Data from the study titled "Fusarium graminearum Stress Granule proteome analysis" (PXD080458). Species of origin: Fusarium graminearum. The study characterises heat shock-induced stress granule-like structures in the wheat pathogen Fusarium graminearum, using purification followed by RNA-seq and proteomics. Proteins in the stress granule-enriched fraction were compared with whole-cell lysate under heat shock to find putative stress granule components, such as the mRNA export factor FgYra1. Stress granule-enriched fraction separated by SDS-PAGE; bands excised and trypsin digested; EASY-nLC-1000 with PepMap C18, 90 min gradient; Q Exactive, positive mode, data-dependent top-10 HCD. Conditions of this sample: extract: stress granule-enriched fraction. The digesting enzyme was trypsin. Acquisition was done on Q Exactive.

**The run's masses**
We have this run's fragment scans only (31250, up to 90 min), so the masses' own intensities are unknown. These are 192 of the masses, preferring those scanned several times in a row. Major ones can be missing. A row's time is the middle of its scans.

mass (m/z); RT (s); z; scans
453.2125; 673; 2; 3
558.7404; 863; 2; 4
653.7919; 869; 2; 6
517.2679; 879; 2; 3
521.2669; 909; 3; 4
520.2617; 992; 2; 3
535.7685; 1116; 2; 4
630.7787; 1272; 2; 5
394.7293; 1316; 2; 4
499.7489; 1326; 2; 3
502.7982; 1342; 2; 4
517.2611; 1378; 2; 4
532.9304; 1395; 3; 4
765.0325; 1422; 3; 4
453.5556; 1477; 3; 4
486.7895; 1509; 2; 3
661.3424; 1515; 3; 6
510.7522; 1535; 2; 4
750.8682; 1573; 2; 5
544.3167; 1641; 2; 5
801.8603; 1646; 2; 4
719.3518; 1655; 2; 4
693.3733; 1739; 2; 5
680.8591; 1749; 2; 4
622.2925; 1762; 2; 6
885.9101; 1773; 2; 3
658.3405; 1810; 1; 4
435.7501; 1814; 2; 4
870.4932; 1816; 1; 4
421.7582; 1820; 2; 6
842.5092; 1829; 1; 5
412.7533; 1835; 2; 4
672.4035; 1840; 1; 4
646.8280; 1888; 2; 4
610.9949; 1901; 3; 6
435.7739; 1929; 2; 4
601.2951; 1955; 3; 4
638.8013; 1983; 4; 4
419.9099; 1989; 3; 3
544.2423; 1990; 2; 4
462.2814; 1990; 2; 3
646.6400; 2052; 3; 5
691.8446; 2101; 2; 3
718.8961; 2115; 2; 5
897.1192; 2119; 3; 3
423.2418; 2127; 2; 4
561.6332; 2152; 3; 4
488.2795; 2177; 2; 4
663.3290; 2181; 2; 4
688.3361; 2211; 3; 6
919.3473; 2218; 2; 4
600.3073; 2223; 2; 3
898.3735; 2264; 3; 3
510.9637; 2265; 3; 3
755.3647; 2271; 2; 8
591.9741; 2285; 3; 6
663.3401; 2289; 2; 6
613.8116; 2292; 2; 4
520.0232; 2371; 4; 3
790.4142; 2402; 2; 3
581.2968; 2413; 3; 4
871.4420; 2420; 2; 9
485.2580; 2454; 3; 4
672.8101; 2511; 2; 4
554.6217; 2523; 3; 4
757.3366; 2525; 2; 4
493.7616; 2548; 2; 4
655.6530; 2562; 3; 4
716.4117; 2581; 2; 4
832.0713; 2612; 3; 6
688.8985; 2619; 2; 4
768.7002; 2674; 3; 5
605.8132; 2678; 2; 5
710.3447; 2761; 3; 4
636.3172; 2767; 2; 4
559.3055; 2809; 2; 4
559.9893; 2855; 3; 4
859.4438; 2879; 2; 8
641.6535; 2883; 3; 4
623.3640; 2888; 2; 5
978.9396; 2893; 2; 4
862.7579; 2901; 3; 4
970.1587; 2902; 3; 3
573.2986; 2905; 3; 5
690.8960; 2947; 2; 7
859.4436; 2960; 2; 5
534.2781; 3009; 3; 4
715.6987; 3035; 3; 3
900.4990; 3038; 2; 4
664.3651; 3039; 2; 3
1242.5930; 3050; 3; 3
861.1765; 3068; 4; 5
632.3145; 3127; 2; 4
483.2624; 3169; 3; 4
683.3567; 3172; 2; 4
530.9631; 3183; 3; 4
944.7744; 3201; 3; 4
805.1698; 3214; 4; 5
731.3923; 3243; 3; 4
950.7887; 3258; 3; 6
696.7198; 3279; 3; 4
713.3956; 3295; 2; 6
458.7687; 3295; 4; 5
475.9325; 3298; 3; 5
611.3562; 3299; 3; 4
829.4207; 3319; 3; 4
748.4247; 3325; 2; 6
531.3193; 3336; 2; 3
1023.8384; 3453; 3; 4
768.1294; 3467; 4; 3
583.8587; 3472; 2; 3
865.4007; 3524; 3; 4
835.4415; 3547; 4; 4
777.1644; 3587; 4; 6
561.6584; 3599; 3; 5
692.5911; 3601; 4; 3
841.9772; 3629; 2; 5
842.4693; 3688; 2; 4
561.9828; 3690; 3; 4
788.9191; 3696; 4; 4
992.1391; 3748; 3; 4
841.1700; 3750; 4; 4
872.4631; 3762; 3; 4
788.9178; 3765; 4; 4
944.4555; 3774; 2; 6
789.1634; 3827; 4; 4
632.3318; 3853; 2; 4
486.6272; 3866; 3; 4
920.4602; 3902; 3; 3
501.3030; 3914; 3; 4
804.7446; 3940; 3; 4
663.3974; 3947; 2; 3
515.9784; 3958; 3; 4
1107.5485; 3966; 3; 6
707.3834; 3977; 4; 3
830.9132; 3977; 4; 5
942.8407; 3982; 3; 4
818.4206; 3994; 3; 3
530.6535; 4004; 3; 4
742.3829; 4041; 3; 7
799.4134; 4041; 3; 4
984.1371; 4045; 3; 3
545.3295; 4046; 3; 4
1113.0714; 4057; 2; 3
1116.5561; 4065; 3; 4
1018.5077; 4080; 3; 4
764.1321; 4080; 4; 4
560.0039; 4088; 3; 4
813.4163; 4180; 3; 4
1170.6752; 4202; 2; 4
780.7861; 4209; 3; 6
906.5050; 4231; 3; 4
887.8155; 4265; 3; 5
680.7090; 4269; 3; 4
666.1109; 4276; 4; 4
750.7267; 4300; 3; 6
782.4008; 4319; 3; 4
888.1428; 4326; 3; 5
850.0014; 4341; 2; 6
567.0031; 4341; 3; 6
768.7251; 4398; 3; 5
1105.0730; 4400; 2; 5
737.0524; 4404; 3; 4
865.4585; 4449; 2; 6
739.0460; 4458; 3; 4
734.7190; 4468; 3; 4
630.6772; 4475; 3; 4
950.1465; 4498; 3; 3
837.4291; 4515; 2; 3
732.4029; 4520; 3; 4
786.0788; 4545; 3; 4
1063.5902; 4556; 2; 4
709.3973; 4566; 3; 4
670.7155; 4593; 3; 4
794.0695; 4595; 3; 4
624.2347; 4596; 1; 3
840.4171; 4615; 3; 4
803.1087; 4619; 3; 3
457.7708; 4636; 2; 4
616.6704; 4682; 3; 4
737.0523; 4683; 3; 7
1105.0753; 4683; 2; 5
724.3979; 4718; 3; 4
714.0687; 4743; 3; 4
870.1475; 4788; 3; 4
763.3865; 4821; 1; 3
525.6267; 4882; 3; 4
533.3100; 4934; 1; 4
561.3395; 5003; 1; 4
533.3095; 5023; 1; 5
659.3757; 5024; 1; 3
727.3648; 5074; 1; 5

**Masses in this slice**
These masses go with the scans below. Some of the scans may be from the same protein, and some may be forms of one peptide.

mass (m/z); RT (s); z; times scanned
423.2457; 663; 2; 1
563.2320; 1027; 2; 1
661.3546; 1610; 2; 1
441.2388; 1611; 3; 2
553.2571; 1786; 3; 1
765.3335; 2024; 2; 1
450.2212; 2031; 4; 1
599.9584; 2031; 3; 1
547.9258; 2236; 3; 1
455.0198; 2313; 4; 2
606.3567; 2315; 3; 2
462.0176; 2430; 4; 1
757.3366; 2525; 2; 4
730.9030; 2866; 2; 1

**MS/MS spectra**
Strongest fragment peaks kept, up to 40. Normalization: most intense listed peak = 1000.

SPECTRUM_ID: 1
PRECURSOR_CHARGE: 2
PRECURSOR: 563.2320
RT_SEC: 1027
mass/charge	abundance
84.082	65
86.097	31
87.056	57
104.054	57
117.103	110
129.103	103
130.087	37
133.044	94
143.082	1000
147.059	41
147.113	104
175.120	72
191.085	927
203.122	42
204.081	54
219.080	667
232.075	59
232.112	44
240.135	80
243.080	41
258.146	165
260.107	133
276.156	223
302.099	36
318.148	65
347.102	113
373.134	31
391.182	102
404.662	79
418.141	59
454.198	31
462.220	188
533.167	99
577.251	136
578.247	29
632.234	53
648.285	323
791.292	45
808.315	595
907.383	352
Peptide: SMVC[Carbamidomethyl]ADADEK
How sure: almost certain
Protein: Aspartate aminotransferase (FUG_LOCUS296850, A0A4U9FAG3, Gibberella zeae)
Peak assignments:
- imm. K-NH3, 84.082
- imm. M, 104.054
- y1-H2O+, 129.103
- y1-NH3+, 130.087
- imm. C(cam), 133.044
- y1+, 147.113
- a2+, 191.085
- internal-C[Carbamidomethyl]A-CO, 204.081
- b2+, 219.080
- internal-C[Carbamidomethyl]A, 232.075
- internal-VC[Carbamidomethyl]-CO, 232.112
- y2-H2O+, 258.146
- internal-VC[Carbamidomethyl], 260.107
- y2+, 276.156
- internal-DAD, 302.099
- b3+, 318.148
- internal-C[Carbamidomethyl]AD, 347.102
- internal-ADAD, 373.134
- y3+, 391.182
- y7++, 404.662
- internal-C[Carbamidomethyl]ADA, 418.141
- y8++, 454.198
- y4+, 462.220
- y5+, 577.251
- y6+, 648.285
- y7-NH3+, 791.292
- y7+, 808.315
- y8+, 907.383

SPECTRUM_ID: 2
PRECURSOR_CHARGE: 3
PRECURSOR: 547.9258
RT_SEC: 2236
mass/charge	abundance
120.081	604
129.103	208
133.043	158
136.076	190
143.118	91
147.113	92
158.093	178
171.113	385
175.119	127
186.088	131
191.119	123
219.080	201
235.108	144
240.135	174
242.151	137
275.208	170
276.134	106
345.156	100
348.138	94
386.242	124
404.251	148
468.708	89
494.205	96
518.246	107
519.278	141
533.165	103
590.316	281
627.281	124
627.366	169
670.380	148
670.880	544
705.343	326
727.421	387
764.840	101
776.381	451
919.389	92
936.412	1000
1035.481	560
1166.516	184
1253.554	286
Peptide: IGAFSMVC[Carbamidomethyl]ADADEKK
How sure: almost certain
Protein: Aspartate aminotransferase (FUG_LOCUS296850, A0A4U9FAG3, Gibberella zeae)
Peak assignments:
- imm. F, 120.081
- y1-H2O+, 129.103
- imm. C(cam), 133.043
- a2+, 143.118
- y1+, 147.113
- b2+, 171.113
- internal-SM, 219.080
- internal-FS, 235.108
- b3+, 242.151
- y2+, 275.208
- internal-GAF, 276.134
- y3-H2O+, 386.242
- y3+, 404.251
- y8++, 468.708
- y9++, 518.246
- y4+, 519.278
- y5+, 590.316
- y11++, 627.281
- y6+, 705.343
- y14++, 764.840
- y7+, 776.381
- y8-NH3+, 919.389
- y8+, 936.412
- y9+, 1035.481
- y10+, 1166.516
- y11+, 1253.554

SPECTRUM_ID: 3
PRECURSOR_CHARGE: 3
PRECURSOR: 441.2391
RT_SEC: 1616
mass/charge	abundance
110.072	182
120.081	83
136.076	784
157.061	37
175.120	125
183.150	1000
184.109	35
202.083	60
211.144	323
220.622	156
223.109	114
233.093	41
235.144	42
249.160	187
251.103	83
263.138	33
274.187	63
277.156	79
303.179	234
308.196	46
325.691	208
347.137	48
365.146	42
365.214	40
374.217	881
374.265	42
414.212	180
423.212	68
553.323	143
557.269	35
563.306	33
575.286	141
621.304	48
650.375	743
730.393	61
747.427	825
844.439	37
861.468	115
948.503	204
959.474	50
Peptide: PLYSNPPIHGAR
How sure: almost certain
Protein: Aspartate aminotransferase (FUG_LOCUS296850, A0A4U9FAG3, Gibberella zeae)
Peak assignments:
- imm. H, 110.072
- imm. Y, 136.076
- y1+, 175.120
- a2+, 183.150
- internal-SN, 202.083
- b2+, 211.144
- y4++, 220.622
- internal-YS-CO, 223.109
- internal-YS-H2O, 233.093
- internal-LY-CO, 249.160
- internal-YS, 251.103
- internal-LY, 277.156
- y3+, 303.179
- internal-PPI, 308.196
- y6++, 325.691
- internal-YSN-H2O, 347.137
- internal-YSN, 365.146
- y7++, 374.217
- y4-NH3+, 423.212
- y5+, 553.323
- b5-H2O+, 557.269
- b5+, 575.286
- y6+, 650.375
- y7+, 747.427
- y8-NH3+, 844.439
- y8+, 861.468
- y9+, 948.503

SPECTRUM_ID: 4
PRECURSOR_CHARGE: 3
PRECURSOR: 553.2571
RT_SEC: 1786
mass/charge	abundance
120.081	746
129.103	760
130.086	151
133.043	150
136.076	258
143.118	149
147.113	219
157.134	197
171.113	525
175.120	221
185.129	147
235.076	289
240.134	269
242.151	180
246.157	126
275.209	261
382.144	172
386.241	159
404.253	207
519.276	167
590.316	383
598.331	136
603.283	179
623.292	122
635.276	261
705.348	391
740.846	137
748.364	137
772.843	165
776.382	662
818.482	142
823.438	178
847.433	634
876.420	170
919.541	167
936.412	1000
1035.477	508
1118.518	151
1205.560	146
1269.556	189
Against scan 2, this peptide measures about 15.99 Da heavier. Shared peaks include scan 2's y2+, y3+, y4+, y5+, y6+, y7+, y8+ and y9+. Shifted by that mass, divided by the ion's charge: scan 2's y11+ to 1269.556, y11++ to 635.276, y14++ to 772.843.
Peptide: IGAFSM[Oxidation]VC[Carbamidomethyl]ADADEKK
How sure: almost certain
Protein: Aspartate aminotransferase (FUG_LOCUS296850, A0A4U9FAG3, Gibberella zeae)
Peak assignments:
- imm. F, 120.081
- y1-H2O+, 129.103
- y1-NH3+, 130.086
- imm. C(cam), 133.043
- a2+, 143.118
- y1+, 147.113
- b2+, 171.113
- internal-SM[Oxidation], 235.076
- b3+, 242.151
- y2+, 275.209
- internal-FSM[Oxidation], 382.144
- y3-H2O+, 386.241
- y3+, 404.253
- y4+, 519.276
- y5+, 590.316
- y11-CH4SO++, 603.283
- b6+, 623.292
- y11++, 635.276
- y6+, 705.348
- y14-CH4SO++, 740.846
- y14++, 772.843
- y7+, 776.382
- y8+, 936.412
- y9+, 1035.477
- y10-CH4SO+, 1118.518
- y11-CH4SO+, 1205.560
- y11+, 1269.556

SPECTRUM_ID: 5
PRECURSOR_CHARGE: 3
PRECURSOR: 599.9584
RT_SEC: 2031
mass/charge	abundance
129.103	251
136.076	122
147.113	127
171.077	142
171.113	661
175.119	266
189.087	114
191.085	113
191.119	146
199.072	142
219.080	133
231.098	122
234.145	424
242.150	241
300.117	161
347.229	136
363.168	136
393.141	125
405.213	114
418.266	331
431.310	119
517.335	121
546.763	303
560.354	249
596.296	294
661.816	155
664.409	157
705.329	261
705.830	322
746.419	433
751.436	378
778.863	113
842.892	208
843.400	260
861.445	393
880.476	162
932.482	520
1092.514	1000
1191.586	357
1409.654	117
Relative to scan 2, this peptide measures about 156.10 Da heavier. The peaks in common include scan 2's b2+ and b3+. Moved by the same mass: that scan's y2+ to 431.310 (y3+ here), y3+ to 560.354 (y4+ here), y5+ to 746.419 (y6+ here), y6+ to 861.445 (y7+ here), y7+ to 932.482 (y8+ here).
Peptide: IGAFSMVC[Carbamidomethyl]ADADEKKR
How sure: almost certain
Protein: Aspartate aminotransferase (FUG_LOCUS296850, A0A4U9FAG3, Gibberella zeae)
Peak assignments:
- b2+, 171.113
- y1+, 175.119
- internal-SM-CO, 191.085
- internal-SM, 219.080
- b3+, 242.150
- internal-GAFS, 363.168
- y3+, 431.310
- y9++, 546.763
- y4+, 560.354
- y10++, 596.296
- y11++, 661.816
- y12++, 705.329
- y12++ isotope, 705.830
- y6+, 746.419
- y13++, 778.863
- y15++, 842.892
- y15++ isotope, 843.400
- y7+, 861.445
- y8+, 932.482
- y9+, 1092.514
- y10+, 1191.586
- y12+, 1409.654
Probably mixed in: ESTESFVAISK [z=2] - y1+ 147.113, y2+ 234.145, y3+ 347.229, y4+ 418.266, y5+ 517.335, y6+ 664.409, y7+ 751.436, y8+ 880.476

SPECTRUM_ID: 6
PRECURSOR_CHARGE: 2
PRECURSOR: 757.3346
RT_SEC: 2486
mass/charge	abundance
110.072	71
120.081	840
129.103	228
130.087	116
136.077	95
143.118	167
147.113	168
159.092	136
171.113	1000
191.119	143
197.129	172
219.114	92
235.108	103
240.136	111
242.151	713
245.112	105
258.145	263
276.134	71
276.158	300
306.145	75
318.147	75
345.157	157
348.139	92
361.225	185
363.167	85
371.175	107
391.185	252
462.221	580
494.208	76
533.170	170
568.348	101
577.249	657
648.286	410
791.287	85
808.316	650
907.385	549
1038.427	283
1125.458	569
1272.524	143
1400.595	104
Relative to scan 2, this peptide measures about 128.10 Da lighter. Recurring here: scan 2's b2+, b3+ and y1+. Shifted by that mass: scan 2's y4+ to 391.185 (y3+ here), y5+ to 462.221 (y4+ here), y6+ to 577.249 (y5+ here), y7+ to 648.286 (y6+ here), y8+ to 808.316 (y7+ here).
Peptide: IGAFSMVC[Carbamidomethyl]ADADEK
How sure: almost certain
Protein: Aspartate aminotransferase (FUG_LOCUS296850, A0A4U9FAG3, Gibberella zeae)
Peak assignments:
- imm. F, 120.081
- y1-H2O+, 129.103
- y1-NH3+, 130.087
- a2+, 143.118
- y1+, 147.113
- b2+, 171.113
- internal-AF-CO, 191.119
- internal-AF, 219.114
- internal-FS, 235.108
- b3+, 242.151
- y2-H2O+, 258.145
- internal-GAF, 276.134
- y2+, 276.158
- internal-AFS, 306.145
- internal-SMV, 318.147
- internal-GAFS, 363.167
- y3+, 391.185
- y4+, 462.221
- y5+, 577.249
- y6+, 648.286
- y7-NH3+, 791.287
- y7+, 808.316
- y8+, 907.385
- y9+, 1038.427
- y10+, 1125.458
- y11+, 1272.524
- y13+, 1400.595

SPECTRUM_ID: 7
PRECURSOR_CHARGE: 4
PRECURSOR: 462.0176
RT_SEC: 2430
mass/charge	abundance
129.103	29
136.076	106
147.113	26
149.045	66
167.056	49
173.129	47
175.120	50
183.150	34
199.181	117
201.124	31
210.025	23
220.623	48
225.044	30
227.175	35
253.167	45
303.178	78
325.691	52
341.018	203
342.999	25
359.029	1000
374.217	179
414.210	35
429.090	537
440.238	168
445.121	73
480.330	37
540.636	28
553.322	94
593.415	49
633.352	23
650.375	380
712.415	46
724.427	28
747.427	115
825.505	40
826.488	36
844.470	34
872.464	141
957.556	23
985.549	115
Relative to scan 3, this peptide measures about 523.35 Da heavier. Shared peaks include scan 3's y1+, y3+, y4++, y5+, y6+, y6++, y7+ and y7++.
Peptide: ILIRPLYS[Formyl]NPPIHGAR
How sure: more likely than not
Protein: Aspartate aminotransferase (FUG_LOCUS296850, A0A4U9FAG3, Gibberella zeae), if the peptide is right
Peak assignments:
- imm. Y, 136.076
- y1+, 175.120
- a2+, 199.181
- y4++, 220.623
- b2+, 227.175
- y3+, 303.178
- y6++, 325.691
- y7++, 374.217
- y4+, 440.238
- internal-LIRP, 480.330
- y5+, 553.322
- b5+, 593.415
- y6-NH3+, 633.352
- y6+, 650.375
- y7+, 747.427

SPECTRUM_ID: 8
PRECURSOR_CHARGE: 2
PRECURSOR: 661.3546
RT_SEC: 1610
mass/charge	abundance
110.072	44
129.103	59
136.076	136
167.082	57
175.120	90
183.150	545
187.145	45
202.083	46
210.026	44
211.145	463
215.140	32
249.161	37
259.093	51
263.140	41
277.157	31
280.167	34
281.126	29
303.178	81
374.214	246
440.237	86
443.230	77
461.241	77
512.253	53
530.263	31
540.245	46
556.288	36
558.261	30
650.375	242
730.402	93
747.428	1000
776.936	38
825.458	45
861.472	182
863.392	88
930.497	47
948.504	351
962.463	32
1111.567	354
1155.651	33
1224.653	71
Same neutral mass as scan 3, at another charge and at about the same time. The peaks in common include that scan's b2+, y1+, y3+, y6+, y7+, y8+ and y9+.
Peptide: PLYSNPPIHGAR
How sure: almost certain
Protein: Aspartate aminotransferase (FUG_LOCUS296850, A0A4U9FAG3, Gibberella zeae)
Peak assignments:
- imm. H, 110.072
- imm. Y, 136.076
- y1+, 175.120
- a2+, 183.150
- internal-SN, 202.083
- b2+, 211.145
- internal-LY-CO, 249.161
- internal-LY, 277.157
- y3+, 303.178
- y4+, 440.237
- b4-H2O+, 443.230
- b4+, 461.241
- b10-NH3++, 530.263
- y10++, 556.288
- b5-NH3+, 558.261
- y6+, 650.375
- y7-NH3+, 730.402
- y7+, 747.428
- y8+, 861.472
- y9-H2O+, 930.497
- y9+, 948.504
- y10+, 1111.567
- y11+, 1224.653

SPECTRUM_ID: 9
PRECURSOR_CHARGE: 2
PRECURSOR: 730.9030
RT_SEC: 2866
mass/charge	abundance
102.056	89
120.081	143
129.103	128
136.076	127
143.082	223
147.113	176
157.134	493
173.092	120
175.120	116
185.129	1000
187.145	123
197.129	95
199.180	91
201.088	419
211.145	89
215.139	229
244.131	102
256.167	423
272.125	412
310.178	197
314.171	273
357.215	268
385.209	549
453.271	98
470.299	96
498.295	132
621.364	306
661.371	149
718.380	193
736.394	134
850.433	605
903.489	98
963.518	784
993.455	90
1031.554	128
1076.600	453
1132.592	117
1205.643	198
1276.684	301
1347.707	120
Peptide: IAAEILNS[Formyl]PTLYK
How sure: highly likely
Protein: Aspartate aminotransferase (FUG_LOCUS296850, A0A4U9FAG3, Gibberella zeae)
Peak assignments:
- imm. E, 102.056
- y1-H2O+, 129.103
- imm. Y, 136.076
- internal-AA, 143.082
- y1+, 147.113
- a2+, 157.134
- internal-AE-CO, 173.092
- b2+, 185.129
- internal-TL-CO, 187.145
- internal-TL-H2O, 197.129
- internal-AE, 201.088
- internal-TL, 215.139
- b3+, 256.167
- internal-AAE, 272.125
- y2+, 310.178
- internal-AEI, 314.171
- a4+, 357.215
- b4+, 385.209
- a5+, 470.299
- b5+, 498.295
- y5+, 621.364
- y6-H2O+, 718.380
- y6+, 736.394
- y7+, 850.433
- y8+, 963.518
- y9+, 1076.600
- y10+, 1205.643
- y11+, 1276.684
- y12+, 1347.707

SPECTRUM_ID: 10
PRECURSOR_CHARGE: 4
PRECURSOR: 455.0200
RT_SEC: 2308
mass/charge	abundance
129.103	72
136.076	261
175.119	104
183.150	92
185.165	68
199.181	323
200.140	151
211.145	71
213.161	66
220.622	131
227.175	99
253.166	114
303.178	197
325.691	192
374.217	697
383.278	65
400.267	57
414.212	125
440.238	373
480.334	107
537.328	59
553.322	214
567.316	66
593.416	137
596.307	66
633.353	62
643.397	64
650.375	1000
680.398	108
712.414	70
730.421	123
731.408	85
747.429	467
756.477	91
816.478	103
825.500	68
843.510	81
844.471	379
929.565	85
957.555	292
Against scan 3, the neutral mass is about 495.36 Da heavier. Recurring here: that scan's y1+, y3+, y4++, y5+, y6+, y6++, y7+ and y7++.
Peptide: ILIRPLYSNPPIHGAR
How sure: almost certain
Protein: Aspartate aminotransferase (FUG_LOCUS296850, A0A4U9FAG3, Gibberella zeae)
Peak assignments:
- imm. Y, 136.076
- y1+, 175.119
- internal-PL-CO, 183.150
- a2+, 199.181
- internal-PL, 211.145
- y4++, 220.622
- b2+, 227.175
- y3+, 303.178
- y6++, 325.691
- y7++, 374.217
- internal-LIR, 383.278
- y4+, 440.238
- internal-LIRP, 480.334
- y5+, 553.322
- b5+, 593.416
- y6-NH3+, 633.353
- y6+, 650.375
- y7+, 747.429

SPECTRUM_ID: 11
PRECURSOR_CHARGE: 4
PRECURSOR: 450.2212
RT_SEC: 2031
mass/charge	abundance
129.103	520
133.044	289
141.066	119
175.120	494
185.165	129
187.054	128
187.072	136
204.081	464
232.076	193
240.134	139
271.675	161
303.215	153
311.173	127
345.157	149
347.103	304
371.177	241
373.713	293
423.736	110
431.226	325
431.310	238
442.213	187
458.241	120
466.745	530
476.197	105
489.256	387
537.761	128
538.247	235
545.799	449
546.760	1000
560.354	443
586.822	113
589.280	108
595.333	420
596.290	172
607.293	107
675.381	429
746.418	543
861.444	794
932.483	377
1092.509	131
Same neutral mass as scan 5, in a different charge state and at about the same time. The peaks in common include that scan's y3+, y4+, y6+, y7+, y8+, y9+, y9++ and y10++.
Peptide: IGAFSMVC[Carbamidomethyl]ADADEKKR
How sure: almost certain
Protein: Aspartate aminotransferase (FUG_LOCUS296850, A0A4U9FAG3, Gibberella zeae)
Peak assignments:
- imm. C(cam), 133.044
- y1+, 175.120
- internal-AD, 187.072
- internal-C[Carbamidomethyl]A-CO, 204.081
- internal-C[Carbamidomethyl]A, 232.076
- y4-H2O++, 271.675
- y2+, 303.215
- internal-C[Carbamidomethyl]AD, 347.103
- y6++, 373.713
- y7++, 431.226
- y3+, 431.310
- b5-H2O+, 458.241
- y8++, 466.745
- y9-NH3++, 538.247
- y9++, 546.760
- y4+, 560.354
- b6-H2O+, 589.280
- y10++, 596.290
- b6+, 607.293
- y5+, 675.381
- y6+, 746.418
- y7+, 861.444
- y8+, 932.483
- y9+, 1092.509

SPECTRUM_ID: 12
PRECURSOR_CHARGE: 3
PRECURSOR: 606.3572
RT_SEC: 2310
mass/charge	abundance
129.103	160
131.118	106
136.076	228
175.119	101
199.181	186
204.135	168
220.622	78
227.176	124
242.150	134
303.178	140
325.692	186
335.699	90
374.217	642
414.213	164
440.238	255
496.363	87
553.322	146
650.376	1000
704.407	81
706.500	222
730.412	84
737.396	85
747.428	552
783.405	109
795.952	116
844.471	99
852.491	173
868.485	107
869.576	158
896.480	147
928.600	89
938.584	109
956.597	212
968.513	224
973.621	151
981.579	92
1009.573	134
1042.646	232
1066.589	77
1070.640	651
Same neutral mass as scan 10, in a different charge state and at about the same time. Shared peaks include that scan's y3+, y4+, y4++, y5+, y6+, y6++, y7+ and y7++.
Peptide: ILIRPLYSNPPIHGAR
How sure: almost certain
Protein: Aspartate aminotransferase (FUG_LOCUS296850, A0A4U9FAG3, Gibberella zeae)
Peak assignments:
- imm. Y, 136.076
- y1+, 175.119
- a2+, 199.181
- y4++, 220.622
- b2+, 227.176
- y3+, 303.178
- y6++, 325.692
- y7++, 374.217
- y4+, 440.238
- b4+, 496.363
- y5+, 553.322
- y6+, 650.376
- b6+, 706.500
- y7+, 747.428
- y14++, 795.952
- y15++, 852.491
- a8+, 928.600
- b8-H2O+, 938.584
- b8+, 956.597
- a9+, 1042.646
- b9+, 1070.640

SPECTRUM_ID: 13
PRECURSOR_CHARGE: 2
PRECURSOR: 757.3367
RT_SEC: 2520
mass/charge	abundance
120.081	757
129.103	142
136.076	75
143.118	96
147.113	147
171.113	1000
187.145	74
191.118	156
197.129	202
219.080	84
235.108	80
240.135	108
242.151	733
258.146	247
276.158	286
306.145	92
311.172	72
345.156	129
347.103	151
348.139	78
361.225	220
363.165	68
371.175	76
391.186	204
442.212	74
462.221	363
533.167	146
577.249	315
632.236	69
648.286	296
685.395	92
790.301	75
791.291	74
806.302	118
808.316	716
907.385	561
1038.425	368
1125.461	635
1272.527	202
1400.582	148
The same precursor as scan 6. The peaks in common include scan 6's y5+, y6+, y7+, y8+, y9+, y10+, y11+ and y13+.
Peptide: IGAFSMVC[Carbamidomethyl]ADADEK
How sure: almost certain
Protein: Aspartate aminotransferase (FUG_LOCUS296850, A0A4U9FAG3, Gibberella zeae)
Peak assignments:
- imm. F, 120.081
- y1-H2O+, 129.103
- a2+, 143.118
- y1+, 147.113
- b2+, 171.113
- internal-SM, 219.080
- internal-FS, 235.108
- b3+, 242.151
- y2-H2O+, 258.146
- y2+, 276.158
- internal-AFS, 306.145
- internal-C[Carbamidomethyl]AD, 347.103
- internal-GAFS, 363.165
- y3+, 391.186
- y4+, 462.221
- y5+, 577.249
- y6+, 648.286
- y7-H2O+, 790.301
- y7-NH3+, 791.291
- y7+, 808.316
- y8+, 907.385
- y9+, 1038.425
- y10+, 1125.461
- y11+, 1272.527
- y13+, 1400.582

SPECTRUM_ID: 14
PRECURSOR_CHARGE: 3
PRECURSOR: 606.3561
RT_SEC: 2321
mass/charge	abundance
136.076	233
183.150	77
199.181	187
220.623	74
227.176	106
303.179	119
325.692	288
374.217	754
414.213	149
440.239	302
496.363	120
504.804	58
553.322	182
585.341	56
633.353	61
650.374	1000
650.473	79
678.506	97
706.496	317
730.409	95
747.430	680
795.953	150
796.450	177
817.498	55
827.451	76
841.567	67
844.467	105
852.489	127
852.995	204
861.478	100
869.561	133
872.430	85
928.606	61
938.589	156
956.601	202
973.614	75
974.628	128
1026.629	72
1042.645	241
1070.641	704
The same precursor as scan 12 and at about the same time. Shared peaks include scan 12's y4++, y5+, y6+, y6++, y7+, y7++, y14++ and y15++.
Peptide: ILIRPLYSNPPIHGAR
How sure: almost certain
Protein: Aspartate aminotransferase (FUG_LOCUS296850, A0A4U9FAG3, Gibberella zeae)
Peak assignments:
- imm. Y, 136.076
- a2+, 199.181
- y4++, 220.623
- b2+, 227.176
- y3+, 303.179
- y6++, 325.692
- y7++, 374.217
- y4+, 440.239
- b4+, 496.363
- y5+, 553.322
- y6-NH3+, 633.353
- y6+, 650.374
- a6+, 678.506
- b6+, 706.496
- y7-NH3+, 730.409
- y7+, 747.430
- y14++, 795.953
- y14++ isotope, 796.450
- a7+, 841.567
- y15++, 852.489
- y15++ isotope, 852.995
- y8+, 861.478
- b7+, 869.561
- a8+, 928.606
- b8-H2O+, 938.589
- b8+, 956.601
- a9+, 1042.645
- b9+, 1070.641

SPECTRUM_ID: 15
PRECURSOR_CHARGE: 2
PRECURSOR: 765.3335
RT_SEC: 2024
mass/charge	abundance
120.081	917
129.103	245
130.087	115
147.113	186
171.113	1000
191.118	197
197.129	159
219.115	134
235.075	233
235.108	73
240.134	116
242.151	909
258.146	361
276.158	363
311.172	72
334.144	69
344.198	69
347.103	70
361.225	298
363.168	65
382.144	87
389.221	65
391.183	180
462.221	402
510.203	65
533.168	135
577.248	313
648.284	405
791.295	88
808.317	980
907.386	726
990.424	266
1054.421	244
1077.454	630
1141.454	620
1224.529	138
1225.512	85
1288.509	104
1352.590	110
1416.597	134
Relative to scan 13, the neutral mass is about 15.99 Da heavier. Recurring here: scan 13's y1+, y2+, y3+, y4+, y5+, y6+, y7+ and y8+. Shifted by that mass: scan 13's y9+ to 1054.421, y10+ to 1141.454.
Peptide: IGAFSM[Oxidation]VC[Carbamidomethyl]ADADEK
How sure: almost certain
Protein: Aspartate aminotransferase (FUG_LOCUS296850, A0A4U9FAG3, Gibberella zeae)
Peak assignments:
- imm. F, 120.081
- y1-H2O+, 129.103
- y1-NH3+, 130.087
- y1+, 147.113
- b2+, 171.113
- internal-AF-CO, 191.118
- internal-AF, 219.115
- internal-SM[Oxidation], 235.075
- internal-FS, 235.108
- b3+, 242.151
- y2-H2O+, 258.146
- y2+, 276.158
- internal-SM[Oxidation]V, 334.144
- internal-C[Carbamidomethyl]AD, 347.103
- a4+, 361.225
- internal-GAFS, 363.168
- internal-FSM[Oxidation], 382.144
- b4+, 389.221
- y3+, 391.183
- y4+, 462.221
- y5+, 577.248
- y6+, 648.284
- y7-NH3+, 791.295
- y7+, 808.317
- y8+, 907.386
- y9-CH4SO+, 990.424
- y9+, 1054.421
- y10-CH4SO+, 1077.454
- y10+, 1141.454
- y11-CH4SO+, 1224.529
- y13-CH4SO+, 1352.590

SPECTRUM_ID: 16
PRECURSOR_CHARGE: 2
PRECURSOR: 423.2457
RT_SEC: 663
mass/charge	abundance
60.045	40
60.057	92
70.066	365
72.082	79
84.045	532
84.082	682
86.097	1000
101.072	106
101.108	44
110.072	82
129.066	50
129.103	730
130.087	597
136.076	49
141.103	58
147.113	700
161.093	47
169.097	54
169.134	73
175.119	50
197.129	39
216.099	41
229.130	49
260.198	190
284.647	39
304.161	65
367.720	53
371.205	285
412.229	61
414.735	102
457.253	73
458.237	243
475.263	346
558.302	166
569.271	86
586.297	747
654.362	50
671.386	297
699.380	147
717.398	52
Peptide: RVDSQLK
How sure: highly likely
Protein: Aspartate aminotransferase (FUG_LOCUS296850, A0A4U9FAG3, Gibberella zeae)
Peak assignments:
- imm. S, 60.045
- imm. V, 72.082
- imm. Q-NH3, 84.045
- imm. K-NH3, 84.082
- imm. L/I, 86.097
- imm. Q, 101.072
- imm. K, 101.108
- y1-H2O+, 129.103
- y1-NH3+, 130.087
- y1+, 147.113
- internal-SQ, 216.099
- y2+, 260.198
- b5-H2O++, 284.647
- b3+, 371.205
- p-NH3++, 414.735
- b4+, 458.237
- a5+, 558.302
- b5-NH3+, 569.271
- b5+, 586.297
- a6+, 671.386
- b6+, 699.380

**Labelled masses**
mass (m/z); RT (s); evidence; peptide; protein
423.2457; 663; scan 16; RVDSQLK; Aspartate aminotransferase (A0A4U9FAG3)
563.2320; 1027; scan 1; SMVC[Carbamidomethyl]ADADEK; Aspartate aminotransferase (A0A4U9FAG3)
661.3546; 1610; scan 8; PLYSNPPIHGAR; Aspartate aminotransferase (A0A4U9FAG3)
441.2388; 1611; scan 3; PLYSNPPIHGAR; Aspartate aminotransferase (A0A4U9FAG3)
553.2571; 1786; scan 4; IGAFSM[Oxidation]VC[Carbamidomethyl]ADADEKK; Aspartate aminotransferase (A0A4U9FAG3)
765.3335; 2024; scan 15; IGAFSM[Oxidation]VC[Carbamidomethyl]ADADEK; Aspartate aminotransferase (A0A4U9FAG3)
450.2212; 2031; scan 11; IGAFSMVC[Carbamidomethyl]ADADEKKR; Aspartate aminotransferase (A0A4U9FAG3)
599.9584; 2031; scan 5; IGAFSMVC[Carbamidomethyl]ADADEKKR; Aspartate aminotransferase (A0A4U9FAG3)
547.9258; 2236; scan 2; IGAFSMVC[Carbamidomethyl]ADADEKK; Aspartate aminotransferase (A0A4U9FAG3)
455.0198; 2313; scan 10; ILIRPLYSNPPIHGAR; Aspartate aminotransferase (A0A4U9FAG3)
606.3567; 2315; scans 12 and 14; ILIRPLYSNPPIHGAR; Aspartate aminotransferase (A0A4U9FAG3)
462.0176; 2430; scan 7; ILIRPLYS[Formyl]NPPIHGAR (uncertain); Aspartate aminotransferase (A0A4U9FAG3), if the peptide is right
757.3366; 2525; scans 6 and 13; IGAFSMVC[Carbamidomethyl]ADADEK; Aspartate aminotransferase (A0A4U9FAG3)
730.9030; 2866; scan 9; IAAEILNS[Formyl]PTLYK; Aspartate aminotransferase (A0A4U9FAG3)

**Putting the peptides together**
- Scans 1, 2, 3, 4, 5, 6, 8, 9, 10, 11, 12, 13, 14, 15 and 16: 8 peptides of Aspartate aminotransferase (FUG_LOCUS296850, A0A4U9FAG3, Gibberella zeae). These scans cover residues 280-330 of its 422 residues. Scan 7 may belong here too.